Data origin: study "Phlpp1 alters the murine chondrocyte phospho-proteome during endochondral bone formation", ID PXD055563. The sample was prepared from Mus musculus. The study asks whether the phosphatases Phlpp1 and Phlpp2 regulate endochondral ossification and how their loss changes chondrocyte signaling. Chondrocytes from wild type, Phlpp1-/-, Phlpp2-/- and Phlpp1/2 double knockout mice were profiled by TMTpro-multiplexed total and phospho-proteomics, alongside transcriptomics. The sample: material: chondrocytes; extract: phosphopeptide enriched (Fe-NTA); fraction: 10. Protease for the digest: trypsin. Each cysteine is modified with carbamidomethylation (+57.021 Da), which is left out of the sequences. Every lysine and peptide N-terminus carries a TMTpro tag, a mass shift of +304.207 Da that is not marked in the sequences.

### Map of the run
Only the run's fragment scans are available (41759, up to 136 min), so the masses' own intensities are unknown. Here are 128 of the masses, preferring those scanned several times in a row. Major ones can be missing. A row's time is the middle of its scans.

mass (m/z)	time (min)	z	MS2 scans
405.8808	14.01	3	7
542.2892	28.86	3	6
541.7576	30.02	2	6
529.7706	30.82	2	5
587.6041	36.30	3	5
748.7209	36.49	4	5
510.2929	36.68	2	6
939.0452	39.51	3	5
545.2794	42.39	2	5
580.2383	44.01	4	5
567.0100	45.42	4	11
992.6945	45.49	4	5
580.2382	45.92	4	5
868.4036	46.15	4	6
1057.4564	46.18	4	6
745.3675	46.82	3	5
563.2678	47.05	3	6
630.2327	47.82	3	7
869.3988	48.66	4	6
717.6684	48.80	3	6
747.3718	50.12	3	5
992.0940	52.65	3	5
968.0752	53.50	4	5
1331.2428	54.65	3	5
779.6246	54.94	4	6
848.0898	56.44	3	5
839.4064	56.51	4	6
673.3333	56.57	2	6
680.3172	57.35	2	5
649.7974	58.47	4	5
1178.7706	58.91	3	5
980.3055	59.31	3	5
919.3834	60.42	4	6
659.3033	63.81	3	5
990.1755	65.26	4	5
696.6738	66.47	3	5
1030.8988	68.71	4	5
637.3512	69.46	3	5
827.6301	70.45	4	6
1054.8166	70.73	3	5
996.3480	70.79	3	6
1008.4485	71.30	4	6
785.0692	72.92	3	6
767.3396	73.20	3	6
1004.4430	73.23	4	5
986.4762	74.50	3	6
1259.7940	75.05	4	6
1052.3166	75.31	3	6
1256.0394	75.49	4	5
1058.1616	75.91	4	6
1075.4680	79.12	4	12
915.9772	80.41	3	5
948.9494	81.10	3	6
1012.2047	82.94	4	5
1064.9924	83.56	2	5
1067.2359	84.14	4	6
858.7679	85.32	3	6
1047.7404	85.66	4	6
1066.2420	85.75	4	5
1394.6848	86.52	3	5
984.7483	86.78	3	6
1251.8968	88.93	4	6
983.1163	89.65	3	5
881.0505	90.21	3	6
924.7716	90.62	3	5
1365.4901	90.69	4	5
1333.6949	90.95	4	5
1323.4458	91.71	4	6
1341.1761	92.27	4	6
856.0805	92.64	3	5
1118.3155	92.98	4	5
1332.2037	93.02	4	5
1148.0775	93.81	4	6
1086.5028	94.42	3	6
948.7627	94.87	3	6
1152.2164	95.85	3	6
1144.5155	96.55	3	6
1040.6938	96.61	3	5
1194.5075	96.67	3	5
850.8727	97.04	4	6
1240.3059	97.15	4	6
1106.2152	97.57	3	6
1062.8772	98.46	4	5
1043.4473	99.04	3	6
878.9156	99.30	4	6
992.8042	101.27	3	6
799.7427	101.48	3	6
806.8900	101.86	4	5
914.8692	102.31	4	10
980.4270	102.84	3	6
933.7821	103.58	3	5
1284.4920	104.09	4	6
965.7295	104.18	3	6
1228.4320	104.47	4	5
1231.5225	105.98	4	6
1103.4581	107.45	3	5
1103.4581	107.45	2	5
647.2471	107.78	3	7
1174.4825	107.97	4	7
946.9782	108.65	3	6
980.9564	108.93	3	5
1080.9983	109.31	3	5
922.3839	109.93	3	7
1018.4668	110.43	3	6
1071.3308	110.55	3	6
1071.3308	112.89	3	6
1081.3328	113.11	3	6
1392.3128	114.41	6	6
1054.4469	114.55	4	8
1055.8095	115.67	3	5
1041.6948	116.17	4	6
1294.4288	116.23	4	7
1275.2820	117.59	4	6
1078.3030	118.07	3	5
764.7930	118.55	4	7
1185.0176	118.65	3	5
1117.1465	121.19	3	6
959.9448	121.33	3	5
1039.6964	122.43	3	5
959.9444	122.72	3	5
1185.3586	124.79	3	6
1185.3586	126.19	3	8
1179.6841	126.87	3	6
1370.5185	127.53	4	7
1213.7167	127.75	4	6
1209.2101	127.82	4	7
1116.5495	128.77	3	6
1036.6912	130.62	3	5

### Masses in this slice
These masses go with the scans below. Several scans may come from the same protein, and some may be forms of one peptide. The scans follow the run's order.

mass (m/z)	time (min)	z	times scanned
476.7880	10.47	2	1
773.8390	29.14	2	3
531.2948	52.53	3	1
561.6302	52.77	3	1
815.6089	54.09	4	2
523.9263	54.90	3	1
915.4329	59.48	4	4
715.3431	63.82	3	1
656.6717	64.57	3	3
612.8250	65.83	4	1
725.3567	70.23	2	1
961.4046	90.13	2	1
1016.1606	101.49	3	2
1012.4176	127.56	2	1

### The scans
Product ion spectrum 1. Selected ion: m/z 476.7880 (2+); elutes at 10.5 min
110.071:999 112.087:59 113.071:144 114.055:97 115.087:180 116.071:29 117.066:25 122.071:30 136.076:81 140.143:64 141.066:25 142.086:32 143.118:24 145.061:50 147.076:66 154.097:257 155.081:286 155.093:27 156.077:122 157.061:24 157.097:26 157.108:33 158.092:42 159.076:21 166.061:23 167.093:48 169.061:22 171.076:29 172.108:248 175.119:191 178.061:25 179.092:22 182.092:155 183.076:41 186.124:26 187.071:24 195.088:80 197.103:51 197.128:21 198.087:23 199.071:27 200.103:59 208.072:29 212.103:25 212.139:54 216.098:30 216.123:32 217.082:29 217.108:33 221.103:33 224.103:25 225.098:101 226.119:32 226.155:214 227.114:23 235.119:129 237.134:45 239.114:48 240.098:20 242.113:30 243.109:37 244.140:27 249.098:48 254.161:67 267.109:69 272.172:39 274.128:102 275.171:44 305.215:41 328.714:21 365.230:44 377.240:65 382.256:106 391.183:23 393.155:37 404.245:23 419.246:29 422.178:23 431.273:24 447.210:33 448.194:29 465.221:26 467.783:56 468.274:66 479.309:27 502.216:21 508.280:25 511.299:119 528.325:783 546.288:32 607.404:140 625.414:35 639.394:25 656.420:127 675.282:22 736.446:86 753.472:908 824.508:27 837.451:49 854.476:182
Best match: no reliable match

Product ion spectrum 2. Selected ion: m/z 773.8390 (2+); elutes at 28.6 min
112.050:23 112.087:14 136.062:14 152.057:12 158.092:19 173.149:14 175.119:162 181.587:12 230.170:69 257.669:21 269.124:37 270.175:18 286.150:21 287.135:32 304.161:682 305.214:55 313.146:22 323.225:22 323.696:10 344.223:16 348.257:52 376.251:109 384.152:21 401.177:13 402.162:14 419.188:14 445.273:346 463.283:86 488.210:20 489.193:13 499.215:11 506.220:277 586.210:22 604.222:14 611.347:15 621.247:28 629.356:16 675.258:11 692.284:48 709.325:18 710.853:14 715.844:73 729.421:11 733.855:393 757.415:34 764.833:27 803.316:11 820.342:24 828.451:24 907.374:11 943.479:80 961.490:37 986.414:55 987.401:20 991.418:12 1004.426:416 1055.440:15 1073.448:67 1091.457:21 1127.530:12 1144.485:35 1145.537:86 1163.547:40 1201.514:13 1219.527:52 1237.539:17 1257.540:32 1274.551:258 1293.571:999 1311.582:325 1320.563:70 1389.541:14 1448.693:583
Best match: AS[Phospho]PSQADSDER
How sure: high
Marked peaks: 112.087 -> immonium R-NH3; 158.092 -> y(1)-NH3; 175.119 -> y(1); 286.150 -> y(2)-H2O; 287.135 -> y(2)-NH3; 304.161 -> y(2); 305.214 -> intact tag; 348.257 -> a(1); 376.251 -> b(1); 401.177 -> y(3)-H2O; 402.162 -> y(3)-NH3; 419.188 -> y(3); 445.273 -> b(2)-H3PO4; 488.210 -> y(4)-H2O; 489.193 -> y(4)-NH3; 499.215 -> internal-PSQAD; 506.220 -> y(4); 604.222 -> y(5)-NH3; 621.247 -> y(5); 629.356 -> b(4)-H3PO4; 675.258 -> y(6)-NH3; 692.284 -> y(6); 709.325 -> b(4)-H2O; 757.415 -> b(5)-H3PO4; 764.833 -> prec-H2O(2+); 803.316 -> y(7)-NH3; 820.342 -> y(7); 828.451 -> b(6)-H3PO4; 907.374 -> y(8); 943.479 -> b(7)-H3PO4; 986.414 -> y(9)-H2O; 987.401 -> y(9)-NH3; 1004.426 -> y(9); 1073.448 -> y(10)-H3PO4; 1145.537 -> b(9)-H3PO4

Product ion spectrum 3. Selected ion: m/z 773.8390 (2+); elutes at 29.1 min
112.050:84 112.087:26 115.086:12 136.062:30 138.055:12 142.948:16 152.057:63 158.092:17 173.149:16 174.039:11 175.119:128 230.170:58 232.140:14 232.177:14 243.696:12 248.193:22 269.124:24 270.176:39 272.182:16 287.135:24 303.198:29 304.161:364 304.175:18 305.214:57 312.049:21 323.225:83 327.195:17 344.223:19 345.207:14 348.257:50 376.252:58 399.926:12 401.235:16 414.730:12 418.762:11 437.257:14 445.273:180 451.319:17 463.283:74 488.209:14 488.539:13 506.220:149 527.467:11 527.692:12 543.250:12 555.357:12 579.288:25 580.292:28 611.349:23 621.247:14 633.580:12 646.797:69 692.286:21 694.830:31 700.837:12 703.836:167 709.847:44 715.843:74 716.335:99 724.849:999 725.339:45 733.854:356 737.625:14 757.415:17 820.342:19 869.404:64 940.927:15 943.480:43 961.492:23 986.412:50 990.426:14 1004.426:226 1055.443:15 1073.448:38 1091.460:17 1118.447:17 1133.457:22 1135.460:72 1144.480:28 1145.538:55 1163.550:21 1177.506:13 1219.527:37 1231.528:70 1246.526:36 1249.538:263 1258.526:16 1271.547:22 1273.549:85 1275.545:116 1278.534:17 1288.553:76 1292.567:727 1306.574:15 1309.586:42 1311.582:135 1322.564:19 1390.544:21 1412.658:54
The same precursor as scan 2. Recurring here: scan 2's b(1), y(1), y(2), y(4), y(5), y(6), y(7) and y(9).
Best match: AS[Phospho]PSQADSDER
How sure: high
Marked peaks: 112.087 -> immonium R-NH3; 158.092 -> y(1)-NH3; 175.119 -> y(1); 287.135 -> y(2)-NH3; 304.161 -> y(2); 305.214 -> intact tag; 348.257 -> a(1); 376.252 -> b(1); 445.273 -> b(2)-H3PO4; 488.209 -> y(4)-H2O; 506.220 -> y(4); 543.250 -> b(2); 621.247 -> y(5); 692.286 -> y(6); 724.849 -> prec-H3PO4(2+); 757.415 -> b(5)-H3PO4; 820.342 -> y(7); 943.480 -> b(7)-H3PO4; 986.412 -> y(9)-H2O; 1004.426 -> y(9); 1073.448 -> y(10)-H3PO4; 1145.538 -> b(9)-H3PO4

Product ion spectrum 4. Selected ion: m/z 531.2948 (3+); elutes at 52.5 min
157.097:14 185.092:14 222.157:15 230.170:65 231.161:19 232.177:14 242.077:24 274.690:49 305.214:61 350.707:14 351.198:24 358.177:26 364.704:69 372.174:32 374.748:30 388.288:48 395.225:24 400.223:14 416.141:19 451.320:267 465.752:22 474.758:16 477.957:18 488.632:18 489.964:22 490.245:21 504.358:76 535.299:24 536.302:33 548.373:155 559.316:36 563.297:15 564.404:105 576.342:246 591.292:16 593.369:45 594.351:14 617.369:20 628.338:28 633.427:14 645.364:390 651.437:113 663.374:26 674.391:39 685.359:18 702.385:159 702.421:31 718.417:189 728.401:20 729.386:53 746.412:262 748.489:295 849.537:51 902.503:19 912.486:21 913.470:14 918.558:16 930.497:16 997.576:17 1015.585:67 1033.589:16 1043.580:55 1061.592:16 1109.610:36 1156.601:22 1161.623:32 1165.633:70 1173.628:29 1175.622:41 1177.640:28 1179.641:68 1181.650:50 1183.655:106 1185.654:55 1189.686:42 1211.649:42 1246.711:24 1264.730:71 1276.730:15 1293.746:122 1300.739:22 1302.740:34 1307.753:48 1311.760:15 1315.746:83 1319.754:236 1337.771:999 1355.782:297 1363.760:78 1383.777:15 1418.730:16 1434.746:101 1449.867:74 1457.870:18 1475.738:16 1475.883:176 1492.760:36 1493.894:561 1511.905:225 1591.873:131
Best match: RDS[Phospho]TPSLK
How sure: medium
Not ruled out: RDST[Phospho]PSLK [very low]
Too few site-determining ions to place the modification firmly.
Marked peaks (best match): 231.161 -> b(1)(2+); 305.214 -> intact tag; 372.174 -> b(3)(2+); 374.748 -> y(4)(2+); 451.320 -> y(1); 465.752 -> b(6)-H3PO4(2+); 559.316 -> b(2)-NH3; 564.404 -> y(2); 576.342 -> b(2); 633.427 -> y(3)-H2O; 645.364 -> b(3)-H3PO4; 651.437 -> y(3); 746.412 -> b(4)-H3PO4; 748.489 -> y(4); 849.537 -> y(5); 918.558 -> y(6)-H3PO4; 930.497 -> b(6)-H3PO4; 1033.589 -> y(7)-H3PO4; 1043.580 -> b(7)-H3PO4; 1591.873 -> prec

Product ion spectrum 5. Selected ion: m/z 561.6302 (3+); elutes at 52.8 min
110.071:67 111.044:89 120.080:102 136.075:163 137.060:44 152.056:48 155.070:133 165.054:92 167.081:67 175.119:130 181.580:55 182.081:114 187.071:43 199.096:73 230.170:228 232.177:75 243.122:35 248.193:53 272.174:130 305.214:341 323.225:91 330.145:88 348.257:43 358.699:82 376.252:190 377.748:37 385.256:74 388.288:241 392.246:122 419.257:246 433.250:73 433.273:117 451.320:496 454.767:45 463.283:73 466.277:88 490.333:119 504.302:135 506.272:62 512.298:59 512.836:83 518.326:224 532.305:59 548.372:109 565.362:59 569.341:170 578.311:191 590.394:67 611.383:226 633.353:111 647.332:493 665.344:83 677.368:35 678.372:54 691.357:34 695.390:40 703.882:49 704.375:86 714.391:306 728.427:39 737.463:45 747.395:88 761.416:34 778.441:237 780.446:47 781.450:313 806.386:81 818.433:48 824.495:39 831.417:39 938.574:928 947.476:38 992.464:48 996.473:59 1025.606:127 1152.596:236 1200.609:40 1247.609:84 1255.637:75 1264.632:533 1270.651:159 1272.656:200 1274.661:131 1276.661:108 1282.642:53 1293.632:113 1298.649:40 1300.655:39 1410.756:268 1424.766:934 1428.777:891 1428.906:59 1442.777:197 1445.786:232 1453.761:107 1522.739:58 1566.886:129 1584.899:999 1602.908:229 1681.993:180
Best match: SADS[Phospho]PSFRK
How sure: high
Marked peaks: 120.080 -> immonium F; 305.214 -> intact tag; 377.748 -> y(3)(2+); 392.246 -> b(1); 451.320 -> y(1); 463.283 -> b(2); 504.302 -> y(6)-H3PO4(2+); 578.311 -> b(3); 590.394 -> y(2)-NH3; 647.332 -> b(4)-H3PO4; 737.463 -> y(3)-NH3; 824.495 -> y(4)-NH3; 831.417 -> b(6)-H3PO4; 938.574 -> y(5)

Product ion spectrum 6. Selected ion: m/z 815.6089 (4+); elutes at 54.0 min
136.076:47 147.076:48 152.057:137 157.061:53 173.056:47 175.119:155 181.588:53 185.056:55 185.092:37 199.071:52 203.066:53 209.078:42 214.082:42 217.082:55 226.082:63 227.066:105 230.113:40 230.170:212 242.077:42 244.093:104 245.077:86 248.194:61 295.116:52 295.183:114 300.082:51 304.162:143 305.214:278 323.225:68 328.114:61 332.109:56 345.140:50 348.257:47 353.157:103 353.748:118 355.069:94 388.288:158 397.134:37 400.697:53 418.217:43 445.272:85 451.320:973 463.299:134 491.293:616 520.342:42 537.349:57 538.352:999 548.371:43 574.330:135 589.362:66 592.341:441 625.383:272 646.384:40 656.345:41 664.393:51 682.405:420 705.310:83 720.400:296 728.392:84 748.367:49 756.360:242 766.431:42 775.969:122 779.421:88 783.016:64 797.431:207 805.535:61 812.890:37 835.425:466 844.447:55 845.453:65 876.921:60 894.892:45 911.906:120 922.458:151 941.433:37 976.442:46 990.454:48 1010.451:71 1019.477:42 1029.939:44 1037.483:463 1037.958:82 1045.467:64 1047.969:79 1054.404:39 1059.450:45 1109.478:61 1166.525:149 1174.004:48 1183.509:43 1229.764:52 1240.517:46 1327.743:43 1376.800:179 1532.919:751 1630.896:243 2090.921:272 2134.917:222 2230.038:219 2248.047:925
Best match: WTQDSDENEQERQS[Phospho]DTEDGSSK
How sure: fairly high
Marked peaks: 173.056 -> internal-DG; 185.056 -> internal-DS-H2O; 199.071 -> internal-DT-H2O; 203.066 -> internal-DS; 217.082 -> internal-DT; 227.066 -> internal-DE-H2O; 230.113 -> internal-TQ; 244.093 -> internal-QD; 245.077 -> internal-DE; 305.214 -> intact tag; 332.109 -> internal-SDE; 345.140 -> internal-TQD; 451.320 -> y(1); 463.299 -> a(1); 491.293 -> b(1); 520.342 -> y(2)-H2O; 538.352 -> y(2); 574.330 -> b(2)-H2O; 592.341 -> b(2); 625.383 -> y(3); 664.393 -> y(4)-H2O; 682.405 -> y(4); 720.400 -> b(3); 748.367 -> y(11)-H3PO4(2+); 779.421 -> y(5)-H2O; 797.431 -> y(5); 812.890 -> y(12)-H3PO4(2+); 835.425 -> b(4); 876.921 -> y(13)-H3PO4(2+); 911.906 -> b(12)(2+); 922.458 -> b(5); 941.433 -> y(14)-H3PO4(2+); 1010.451 -> b(14)-H3PO4(2+); 1019.477 -> b(6)-H2O; 1037.483 -> b(6); 1166.525 -> b(7); 1240.517 -> b(18)-H3PO4(2+); 2134.917 -> b(15)-H3PO4

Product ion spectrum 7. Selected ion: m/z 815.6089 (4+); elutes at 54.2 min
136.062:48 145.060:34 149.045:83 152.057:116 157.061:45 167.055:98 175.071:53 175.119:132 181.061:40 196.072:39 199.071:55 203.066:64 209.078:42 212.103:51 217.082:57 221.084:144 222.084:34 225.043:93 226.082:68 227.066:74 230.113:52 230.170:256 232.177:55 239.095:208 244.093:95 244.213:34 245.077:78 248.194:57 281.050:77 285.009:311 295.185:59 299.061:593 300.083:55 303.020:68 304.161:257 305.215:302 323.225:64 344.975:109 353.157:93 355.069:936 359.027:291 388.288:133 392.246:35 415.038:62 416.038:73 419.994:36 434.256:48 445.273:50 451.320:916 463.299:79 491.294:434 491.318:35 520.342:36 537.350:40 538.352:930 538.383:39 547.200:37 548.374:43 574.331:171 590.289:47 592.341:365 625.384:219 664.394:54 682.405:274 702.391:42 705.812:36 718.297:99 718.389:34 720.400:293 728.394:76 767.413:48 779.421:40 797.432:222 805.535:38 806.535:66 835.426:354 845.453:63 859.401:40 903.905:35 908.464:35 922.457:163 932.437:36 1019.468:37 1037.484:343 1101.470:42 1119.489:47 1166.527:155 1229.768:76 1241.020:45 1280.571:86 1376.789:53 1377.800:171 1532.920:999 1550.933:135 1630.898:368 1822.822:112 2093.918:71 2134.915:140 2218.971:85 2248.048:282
The same precursor as scan 6 and at about the same time. The peaks in common include scan 6's b(5), b(6), b(7), y(1), y(2), y(3), y(4) and y(5).
Best match: WTQDSDENEQERQS[Phospho]DTEDGSSK
How sure: fairly high
Not ruled out: WTQDSDENEQERQSDT[Phospho]EDGSSK [very low]
Too few site-determining ions to place the modification firmly.
Marked peaks (best match): 305.215 -> intact tag; 451.320 -> y(1); 463.299 -> a(1); 491.294 -> b(1); 520.342 -> y(2)-H2O; 538.352 -> y(2); 574.331 -> b(2)-H2O; 592.341 -> b(2); 625.384 -> y(3); 664.394 -> y(4)-H2O; 682.405 -> y(4); 702.391 -> b(3)-H2O; 720.400 -> b(3); 779.421 -> y(5)-H2O; 797.432 -> y(5); 835.426 -> b(4); 908.464 -> y(6)-H2O; 922.457 -> b(5); 1019.468 -> b(6)-H2O; 1037.484 -> b(6); 1166.527 -> b(7); 1280.571 -> b(8); 1822.822 -> b(12); 2134.915 -> b(15)-H3PO4

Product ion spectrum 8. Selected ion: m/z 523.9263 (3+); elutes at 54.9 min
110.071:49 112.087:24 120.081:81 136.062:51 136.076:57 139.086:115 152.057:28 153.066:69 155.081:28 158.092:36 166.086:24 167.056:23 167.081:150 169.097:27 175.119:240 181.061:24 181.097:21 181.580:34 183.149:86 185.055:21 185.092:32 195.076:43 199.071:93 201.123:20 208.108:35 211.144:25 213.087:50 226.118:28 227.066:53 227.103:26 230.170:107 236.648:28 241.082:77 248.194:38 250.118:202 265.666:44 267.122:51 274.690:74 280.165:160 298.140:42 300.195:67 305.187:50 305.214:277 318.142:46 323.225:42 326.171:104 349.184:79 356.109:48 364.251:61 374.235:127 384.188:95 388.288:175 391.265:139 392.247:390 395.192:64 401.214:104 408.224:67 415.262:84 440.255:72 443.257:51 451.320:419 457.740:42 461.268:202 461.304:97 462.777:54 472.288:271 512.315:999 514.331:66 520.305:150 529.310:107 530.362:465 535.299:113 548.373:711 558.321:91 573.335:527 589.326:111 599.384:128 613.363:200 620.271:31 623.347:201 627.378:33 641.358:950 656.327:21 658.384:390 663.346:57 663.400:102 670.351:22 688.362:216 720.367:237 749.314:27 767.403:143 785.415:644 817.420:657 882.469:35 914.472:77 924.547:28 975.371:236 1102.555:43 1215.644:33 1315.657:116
Best match: SS[Phospho]PPPGYVPER
How sure: high
Marked peaks: 112.087 -> immonium R-NH3; 136.076 -> immonium Y; 158.092 -> y(1)-NH3; 175.119 -> y(1); 305.214 -> intact tag; 364.251 -> a(1); 384.188 -> y(3)-NH3; 392.247 -> b(1); 401.214 -> y(3); 457.740 -> y(8)(2+); 461.268 -> b(2)-H3PO4; 558.321 -> b(3)-H3PO4; 663.346 -> y(5); 720.367 -> y(6); 817.420 -> y(7); 914.472 -> y(8)

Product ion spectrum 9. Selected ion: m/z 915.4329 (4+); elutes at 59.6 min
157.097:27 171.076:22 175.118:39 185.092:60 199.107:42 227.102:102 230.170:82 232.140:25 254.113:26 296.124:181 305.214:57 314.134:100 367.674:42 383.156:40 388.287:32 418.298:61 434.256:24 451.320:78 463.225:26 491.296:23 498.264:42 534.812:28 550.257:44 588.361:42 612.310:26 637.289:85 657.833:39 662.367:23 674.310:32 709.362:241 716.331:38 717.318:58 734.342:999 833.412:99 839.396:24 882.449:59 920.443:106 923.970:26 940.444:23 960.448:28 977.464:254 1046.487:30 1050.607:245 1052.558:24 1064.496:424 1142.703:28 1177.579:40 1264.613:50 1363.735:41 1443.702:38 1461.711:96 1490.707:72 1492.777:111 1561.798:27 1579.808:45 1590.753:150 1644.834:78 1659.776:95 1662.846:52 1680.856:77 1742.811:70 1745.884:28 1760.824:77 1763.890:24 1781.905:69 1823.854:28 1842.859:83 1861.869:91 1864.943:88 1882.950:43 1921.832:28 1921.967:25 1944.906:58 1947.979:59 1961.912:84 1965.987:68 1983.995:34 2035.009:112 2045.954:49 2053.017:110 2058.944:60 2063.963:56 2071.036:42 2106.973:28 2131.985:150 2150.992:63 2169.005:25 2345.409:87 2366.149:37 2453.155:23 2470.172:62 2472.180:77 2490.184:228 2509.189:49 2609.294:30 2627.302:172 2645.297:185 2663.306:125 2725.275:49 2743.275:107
Best match: EDKS[Phospho]PSEESTTTTSPESISGSVPSSGSSGR
How sure: medium
Not ruled out: EDKSPS[Phospho]EESTTTTSPESISGSVPSSGSSGR [very low]
Too few site-determining ions to place the modification firmly.
Marked peaks (best match): 157.097 -> internal-PS-CO; 175.118 -> y(1); 185.092 -> internal-PS; 199.107 -> internal-PE-CO; 227.102 -> internal-PE; 232.140 -> y(2); 296.124 -> internal-PSE-H2O; 305.214 -> intact tag; 314.134 -> internal-PSE; 367.674 -> y(8)(2+); 434.256 -> b(1); 463.225 -> y(5); 491.296 -> b(3)(2+); 550.257 -> y(6); 637.289 -> y(7); 657.833 -> b(6)-H2O(2+); 716.331 -> y(8)-H2O; 717.318 -> y(8)-NH3; 734.342 -> y(8); 833.412 -> y(9); 839.396 -> b(9)(2+); 920.443 -> y(10); 940.444 -> b(11)(2+); 977.464 -> y(11); 1046.487 -> y(12)-H2O; 1050.607 -> b(4)-H3PO4; 1064.496 -> y(12); 1177.579 -> y(13); 1264.613 -> y(14); 1363.735 -> b(7)-H3PO4; 1443.702 -> b(7)-H2O; 1461.711 -> b(7); 1490.707 -> y(16); 1492.777 -> b(8)-H3PO4; 1579.808 -> b(9)-H3PO4; 1590.753 -> b(8); 1659.776 -> b(9)-H2O; 1680.856 -> b(10)-H3PO4; 1742.811 -> b(29)(2+); 1760.824 -> b(10)-H2O; 1781.905 -> b(11)-H3PO4; 1861.869 -> b(11)-H2O; 1882.950 -> b(12)-H3PO4; 1983.995 -> b(13)-H3PO4; 2063.963 -> b(13)-H2O; 2071.036 -> b(14)-H3PO4; 2150.992 -> b(14)-H2O; 2169.005 -> b(14)

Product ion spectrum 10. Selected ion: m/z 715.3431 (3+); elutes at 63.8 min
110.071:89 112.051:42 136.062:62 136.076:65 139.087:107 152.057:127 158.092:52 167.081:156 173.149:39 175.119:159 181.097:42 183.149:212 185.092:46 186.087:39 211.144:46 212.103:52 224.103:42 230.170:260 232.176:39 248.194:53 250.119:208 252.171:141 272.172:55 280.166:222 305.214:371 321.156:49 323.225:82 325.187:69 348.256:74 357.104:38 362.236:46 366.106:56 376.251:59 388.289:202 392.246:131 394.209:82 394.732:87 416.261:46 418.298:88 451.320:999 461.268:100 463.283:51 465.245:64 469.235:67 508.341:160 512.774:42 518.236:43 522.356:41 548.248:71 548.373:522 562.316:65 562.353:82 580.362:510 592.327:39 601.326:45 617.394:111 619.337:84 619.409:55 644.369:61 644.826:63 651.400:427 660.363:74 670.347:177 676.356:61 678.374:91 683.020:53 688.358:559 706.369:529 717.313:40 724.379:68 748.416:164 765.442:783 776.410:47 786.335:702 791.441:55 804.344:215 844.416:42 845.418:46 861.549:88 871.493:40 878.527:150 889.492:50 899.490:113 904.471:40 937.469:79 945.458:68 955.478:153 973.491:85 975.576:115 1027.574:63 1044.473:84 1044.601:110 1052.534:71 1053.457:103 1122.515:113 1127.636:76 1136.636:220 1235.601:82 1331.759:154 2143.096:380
Best match: SS[Phospho]TGSPTS[Phospho]PINAEK
How sure: medium
Not ruled out: SST[Phospho]GSPTS[Phospho]PINAEK [very low]
Too few site-determining ions to place the modification firmly.
Marked peaks (best match): 305.214 -> intact tag; 325.187 -> internal-PIN; 366.106 -> internal-PTS[Phospho]; 392.246 -> b(1); 451.320 -> y(1); 461.268 -> b(2)-H3PO4; 562.316 -> b(3)-H3PO4; 562.353 -> y(2)-H2O; 580.362 -> y(2); 619.337 -> b(4)-H3PO4; 651.400 -> y(3); 706.369 -> b(5)-H3PO4; 717.313 -> b(4); 748.416 -> y(4)-NH3; 765.442 -> y(4); 786.335 -> b(5)-H2O; 804.344 -> b(5); 878.527 -> y(5); 904.471 -> b(7)-H3PO4; 975.576 -> y(6); 1044.601 -> y(7)-H3PO4

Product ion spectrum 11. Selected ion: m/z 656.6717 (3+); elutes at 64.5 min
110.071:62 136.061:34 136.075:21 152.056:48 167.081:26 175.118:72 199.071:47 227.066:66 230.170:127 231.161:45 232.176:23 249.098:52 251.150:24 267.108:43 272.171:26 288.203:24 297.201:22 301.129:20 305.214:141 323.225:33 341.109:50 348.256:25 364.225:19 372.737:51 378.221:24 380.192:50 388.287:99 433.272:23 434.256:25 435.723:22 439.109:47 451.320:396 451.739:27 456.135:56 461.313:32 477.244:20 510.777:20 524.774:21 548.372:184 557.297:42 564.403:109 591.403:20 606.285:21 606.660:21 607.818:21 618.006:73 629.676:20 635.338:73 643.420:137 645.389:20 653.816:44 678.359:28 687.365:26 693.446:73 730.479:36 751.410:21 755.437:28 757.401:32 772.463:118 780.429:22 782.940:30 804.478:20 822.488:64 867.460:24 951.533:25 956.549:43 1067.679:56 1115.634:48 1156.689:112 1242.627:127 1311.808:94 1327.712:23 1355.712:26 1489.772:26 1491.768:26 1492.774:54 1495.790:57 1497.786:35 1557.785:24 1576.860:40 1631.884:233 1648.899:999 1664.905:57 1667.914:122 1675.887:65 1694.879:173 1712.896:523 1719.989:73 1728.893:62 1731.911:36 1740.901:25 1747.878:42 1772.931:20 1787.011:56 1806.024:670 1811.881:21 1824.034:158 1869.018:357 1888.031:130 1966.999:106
Best match: RIS[Phospho]EM[Oxidation]EEELK
How sure: fairly high
Marked peaks: 231.161 -> b(1)(2+); 305.214 -> intact tag; 435.723 -> b(4)(2+); 451.320 -> y(1); 461.313 -> b(1); 524.774 -> b(6)-H3PO4(2+); 564.403 -> y(2); 635.338 -> prec-CH4SO(3+); 643.420 -> b(3)-H3PO4; 653.816 -> b(8)-H3PO4(2+); 693.446 -> y(3); 772.463 -> b(4)-H3PO4; 804.478 -> y(4)-H2O; 822.488 -> y(4); 951.533 -> y(5)

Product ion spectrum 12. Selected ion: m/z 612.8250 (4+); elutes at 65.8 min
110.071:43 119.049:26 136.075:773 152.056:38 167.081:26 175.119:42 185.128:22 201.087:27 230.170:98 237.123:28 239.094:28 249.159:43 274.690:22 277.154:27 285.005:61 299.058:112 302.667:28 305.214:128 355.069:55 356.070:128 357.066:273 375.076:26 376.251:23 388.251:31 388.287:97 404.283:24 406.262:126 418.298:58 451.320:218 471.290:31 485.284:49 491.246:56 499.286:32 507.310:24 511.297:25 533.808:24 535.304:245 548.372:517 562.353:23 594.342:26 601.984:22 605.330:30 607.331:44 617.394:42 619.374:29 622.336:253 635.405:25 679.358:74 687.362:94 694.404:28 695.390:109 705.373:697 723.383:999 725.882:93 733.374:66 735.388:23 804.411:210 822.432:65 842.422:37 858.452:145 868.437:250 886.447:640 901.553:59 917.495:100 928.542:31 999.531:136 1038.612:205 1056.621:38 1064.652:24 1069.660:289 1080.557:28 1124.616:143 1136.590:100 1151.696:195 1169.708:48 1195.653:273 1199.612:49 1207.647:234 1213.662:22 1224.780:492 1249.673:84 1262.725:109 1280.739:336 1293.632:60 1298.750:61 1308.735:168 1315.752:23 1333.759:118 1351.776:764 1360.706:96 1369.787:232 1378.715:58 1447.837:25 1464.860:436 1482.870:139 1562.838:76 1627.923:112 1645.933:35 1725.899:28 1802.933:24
Best match: TESTYLAEIHRQS[Phospho]PK
How sure: high
Marked peaks: 110.071 -> immonium H; 136.075 -> immonium Y; 185.128 -> internal-LA; 201.087 -> internal-AE; 249.159 -> internal-YL-CO; 274.690 -> y(2)(2+); 277.154 -> internal-YL; 305.214 -> intact tag; 406.262 -> b(1); 451.320 -> y(1); 507.310 -> a(2); 535.304 -> b(2); 548.372 -> y(2); 594.342 -> a(3); 617.394 -> y(3)-H3PO4; 622.336 -> b(3); 695.390 -> a(4); 705.373 -> b(4)-H2O; 723.383 -> b(4); 858.452 -> b(12)-H2O(2+); 868.437 -> b(5)-H2O; 886.447 -> b(5); 901.553 -> y(5)-H3PO4; 999.531 -> b(6); 1038.612 -> y(6)-H3PO4; 1136.590 -> y(6); 1151.696 -> y(7)-H3PO4; 1199.612 -> b(8); 1249.673 -> y(7); 1280.739 -> y(8)-H3PO4; 1351.776 -> y(9)-H3PO4; 1360.706 -> y(8)-H2O; 1378.715 -> y(8); 1464.860 -> y(10)-H3PO4; 1562.838 -> y(10); 1627.923 -> y(11)-H3PO4; 1725.899 -> y(11); 1802.933 -> b(13)-H3PO4

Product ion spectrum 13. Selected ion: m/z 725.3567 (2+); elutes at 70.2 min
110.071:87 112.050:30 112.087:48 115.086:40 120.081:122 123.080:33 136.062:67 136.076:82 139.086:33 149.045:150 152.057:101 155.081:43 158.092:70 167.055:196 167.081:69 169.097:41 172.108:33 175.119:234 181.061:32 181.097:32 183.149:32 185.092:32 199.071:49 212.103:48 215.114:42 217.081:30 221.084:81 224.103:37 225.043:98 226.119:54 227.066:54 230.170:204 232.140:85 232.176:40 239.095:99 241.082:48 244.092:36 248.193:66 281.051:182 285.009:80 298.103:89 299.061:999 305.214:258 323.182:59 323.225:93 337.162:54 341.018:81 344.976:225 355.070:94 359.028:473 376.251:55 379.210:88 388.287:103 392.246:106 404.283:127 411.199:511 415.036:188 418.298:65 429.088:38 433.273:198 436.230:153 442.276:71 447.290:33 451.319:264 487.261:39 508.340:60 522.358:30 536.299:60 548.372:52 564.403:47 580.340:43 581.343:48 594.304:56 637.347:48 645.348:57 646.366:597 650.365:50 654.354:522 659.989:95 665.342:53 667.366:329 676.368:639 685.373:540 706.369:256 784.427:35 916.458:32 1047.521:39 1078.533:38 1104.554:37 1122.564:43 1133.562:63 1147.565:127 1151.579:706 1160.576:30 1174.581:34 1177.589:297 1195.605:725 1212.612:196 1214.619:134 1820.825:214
Best match: SGSTS[Phospho]PLGFGR
How sure: high
Marked peaks: 112.087 -> immonium R-NH3; 120.081 -> immonium F; 158.092 -> y(1)-NH3; 175.119 -> y(1); 215.114 -> y(2)-NH3; 232.140 -> y(2); 305.214 -> intact tag; 379.210 -> y(3); 392.246 -> b(1); 436.230 -> y(4); 536.299 -> b(3); 637.347 -> b(4); 646.366 -> y(6); 676.368 -> prec-H3PO4(2+); 706.369 -> b(5)-H3PO4

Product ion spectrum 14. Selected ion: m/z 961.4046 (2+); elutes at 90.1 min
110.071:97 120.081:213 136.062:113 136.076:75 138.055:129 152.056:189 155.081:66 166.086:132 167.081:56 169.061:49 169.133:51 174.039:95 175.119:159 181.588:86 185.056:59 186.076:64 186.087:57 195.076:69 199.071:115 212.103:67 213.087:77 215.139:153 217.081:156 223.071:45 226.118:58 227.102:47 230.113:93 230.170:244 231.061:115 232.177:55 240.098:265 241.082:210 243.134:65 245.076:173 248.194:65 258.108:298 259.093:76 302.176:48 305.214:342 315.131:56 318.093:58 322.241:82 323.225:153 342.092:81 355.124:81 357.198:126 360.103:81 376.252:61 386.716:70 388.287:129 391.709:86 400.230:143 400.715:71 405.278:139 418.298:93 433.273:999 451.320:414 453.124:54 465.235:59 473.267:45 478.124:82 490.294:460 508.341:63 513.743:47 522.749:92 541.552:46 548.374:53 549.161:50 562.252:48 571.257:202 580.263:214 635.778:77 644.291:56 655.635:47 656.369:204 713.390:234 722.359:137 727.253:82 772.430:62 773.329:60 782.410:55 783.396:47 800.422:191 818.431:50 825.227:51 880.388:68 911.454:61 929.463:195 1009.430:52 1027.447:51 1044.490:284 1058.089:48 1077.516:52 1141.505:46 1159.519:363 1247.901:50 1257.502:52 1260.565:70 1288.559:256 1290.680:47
Best match: QGPS[Phospho]GSEDDEQELF
How sure: high
Marked peaks: 120.081 -> immonium F; 166.086 -> y(1); 305.214 -> intact tag; 342.092 -> internal-EDD-H2O; 360.103 -> internal-EDD; 405.278 -> a(1); 433.273 -> b(1); 473.267 -> b(2)-NH3; 490.294 -> b(2); 656.369 -> b(4)-H3PO4; 713.390 -> b(5)-H3PO4; 800.422 -> b(6)-H3PO4; 880.388 -> b(6)-H2O; 929.463 -> b(7)-H3PO4; 1009.430 -> b(7)-H2O; 1027.447 -> b(7); 1044.490 -> b(8)-H3PO4; 1159.519 -> b(9)-H3PO4; 1257.502 -> b(9); 1288.559 -> b(10)-H3PO4

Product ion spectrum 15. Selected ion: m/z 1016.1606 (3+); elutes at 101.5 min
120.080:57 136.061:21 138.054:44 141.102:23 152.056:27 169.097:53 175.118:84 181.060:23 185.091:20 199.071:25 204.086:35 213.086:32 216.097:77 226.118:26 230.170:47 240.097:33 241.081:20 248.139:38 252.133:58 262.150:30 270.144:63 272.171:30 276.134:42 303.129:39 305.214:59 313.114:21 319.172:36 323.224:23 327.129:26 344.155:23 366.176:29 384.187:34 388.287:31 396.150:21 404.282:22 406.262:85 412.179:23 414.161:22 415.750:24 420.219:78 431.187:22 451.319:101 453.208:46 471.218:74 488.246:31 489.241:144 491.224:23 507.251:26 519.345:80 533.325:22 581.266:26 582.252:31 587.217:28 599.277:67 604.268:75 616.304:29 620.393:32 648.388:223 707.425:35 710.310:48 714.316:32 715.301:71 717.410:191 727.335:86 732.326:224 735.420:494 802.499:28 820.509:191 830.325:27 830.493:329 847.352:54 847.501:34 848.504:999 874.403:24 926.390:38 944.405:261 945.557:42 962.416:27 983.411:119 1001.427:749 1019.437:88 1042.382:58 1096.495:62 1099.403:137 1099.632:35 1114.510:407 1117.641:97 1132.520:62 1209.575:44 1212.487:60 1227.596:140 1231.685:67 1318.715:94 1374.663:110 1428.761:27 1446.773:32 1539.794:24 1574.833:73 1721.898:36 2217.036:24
Best match: TLESLPATNSQQFILGPDQDS[Phospho]TGSR
How sure: high
Marked peaks: 120.080 -> immonium F; 141.102 -> internal-PA-CO; 169.097 -> internal-PA; 175.118 -> y(1); 185.091 -> internal-PD-CO; 213.086 -> internal-PD; 216.097 -> internal-TN; 248.139 -> internal-QF-CO; 252.133 -> internal-PAT-H2O; 262.150 -> y(2); 270.144 -> internal-PAT; 276.134 -> internal-QF; 303.129 -> internal-TNS; 305.214 -> intact tag; 319.172 -> y(3); 344.155 -> internal-SQQ; 384.187 -> internal-PATN; 406.262 -> b(1); 420.219 -> y(4); 431.187 -> internal-TNSQ; 471.218 -> internal-PATNS; 489.241 -> y(5)-H3PO4; 491.224 -> internal-SQQF; 519.345 -> b(2); 587.217 -> y(5); 599.277 -> internal-PATNSQ; 604.268 -> y(6)-H3PO4; 620.393 -> a(3); 648.388 -> b(3); 707.425 -> a(4); 717.410 -> b(4)-H2O; 732.326 -> y(7)-H3PO4; 735.420 -> b(4); 820.509 -> a(5); 830.493 -> b(5)-H2O; 847.352 -> y(8)-H3PO4; 848.504 -> b(5); 944.405 -> y(9)-H3PO4; 945.557 -> b(6); 1001.427 -> y(10)-H3PO4; 1042.382 -> y(9); 1099.403 -> y(10); 1099.632 -> b(8)-H2O; 1114.510 -> y(11)-H3PO4; 1117.641 -> b(8); 1212.487 -> y(11); 1227.596 -> y(12)-H3PO4; 1231.685 -> b(9); 1318.715 -> b(10); 1374.663 -> y(13)-H3PO4; 1428.761 -> b(11)-H2O; 1446.773 -> b(11); 1574.833 -> b(12); 1721.898 -> b(13)

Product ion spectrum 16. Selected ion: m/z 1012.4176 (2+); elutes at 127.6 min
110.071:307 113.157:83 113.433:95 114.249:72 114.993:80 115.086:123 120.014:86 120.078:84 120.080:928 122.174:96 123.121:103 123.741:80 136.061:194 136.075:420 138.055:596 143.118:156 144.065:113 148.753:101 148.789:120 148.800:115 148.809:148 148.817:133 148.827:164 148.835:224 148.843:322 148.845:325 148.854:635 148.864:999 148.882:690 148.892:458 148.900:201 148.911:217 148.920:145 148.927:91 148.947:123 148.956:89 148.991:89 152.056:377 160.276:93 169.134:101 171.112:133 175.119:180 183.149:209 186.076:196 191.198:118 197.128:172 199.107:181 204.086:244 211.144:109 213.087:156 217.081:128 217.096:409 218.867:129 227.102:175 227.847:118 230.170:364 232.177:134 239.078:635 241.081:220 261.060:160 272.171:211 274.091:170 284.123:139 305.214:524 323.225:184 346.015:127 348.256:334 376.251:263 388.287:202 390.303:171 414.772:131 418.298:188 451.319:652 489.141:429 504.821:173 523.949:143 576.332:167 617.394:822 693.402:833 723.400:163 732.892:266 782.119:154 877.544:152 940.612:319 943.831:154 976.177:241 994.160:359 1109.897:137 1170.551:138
Best match: unassigned

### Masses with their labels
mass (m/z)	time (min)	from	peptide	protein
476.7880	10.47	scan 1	not assigned	-
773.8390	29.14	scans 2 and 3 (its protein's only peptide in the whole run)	AS[Phospho]PSQADSDER	Zeb1 (rests on one peptide)
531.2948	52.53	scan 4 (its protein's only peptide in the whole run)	RDS[Phospho]TPSLK (site uncertain)	Ldlrap1 (rests on one peptide)
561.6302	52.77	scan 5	SADS[Phospho]PSFRK	Map3k3
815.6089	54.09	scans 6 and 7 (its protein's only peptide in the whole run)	WTQDSDENEQERQS[Phospho]DTEDGSSK	Ppp1r12a (rests on one peptide)
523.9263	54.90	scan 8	SS[Phospho]PPPGYVPER	Map3k3
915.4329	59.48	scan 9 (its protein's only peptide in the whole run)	EDKS[Phospho]PSEESTTTTSPESISGSVPSSGSSGR (site uncertain)	Rad23a (rests on one peptide)
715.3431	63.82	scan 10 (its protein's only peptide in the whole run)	SS[Phospho]TGSPTS[Phospho]PINAEK (site uncertain)	Mylk (rests on one peptide)
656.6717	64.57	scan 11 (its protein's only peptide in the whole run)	RIS[Phospho]EM[Oxidation]EEELK	Ppp1r12a (rests on one peptide)
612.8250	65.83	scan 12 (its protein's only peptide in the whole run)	TESTYLAEIHRQS[Phospho]PK	Gramd1b (rests on one peptide)
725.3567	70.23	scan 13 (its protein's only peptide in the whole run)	SGSTS[Phospho]PLGFGR	Ulk1 (rests on one peptide)
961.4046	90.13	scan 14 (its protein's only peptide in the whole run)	QGPS[Phospho]GSEDDEQELF	Slc9a8 (rests on one peptide)
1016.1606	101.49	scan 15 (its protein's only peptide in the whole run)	TLESLPATNSQQFILGPDQDS[Phospho]TGSR	Slc31a2 (rests on one peptide)
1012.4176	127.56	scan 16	not assigned	-

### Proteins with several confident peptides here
- Scans 5 and 8: 2 peptides of Mitogen-activated protein kinase kinase kinase 3 (Map3k3, Q61084). These scans cover residues 175-185 and 234-242 of its 626 residues.
- Scans 6, 7 and 11: 2 peptides of Protein phosphatase 1 regulatory subunit 12A (Ppp1r12a, Q9DBR7). These scans cover residues 857-878 and 992-1001 of its 1029 residues.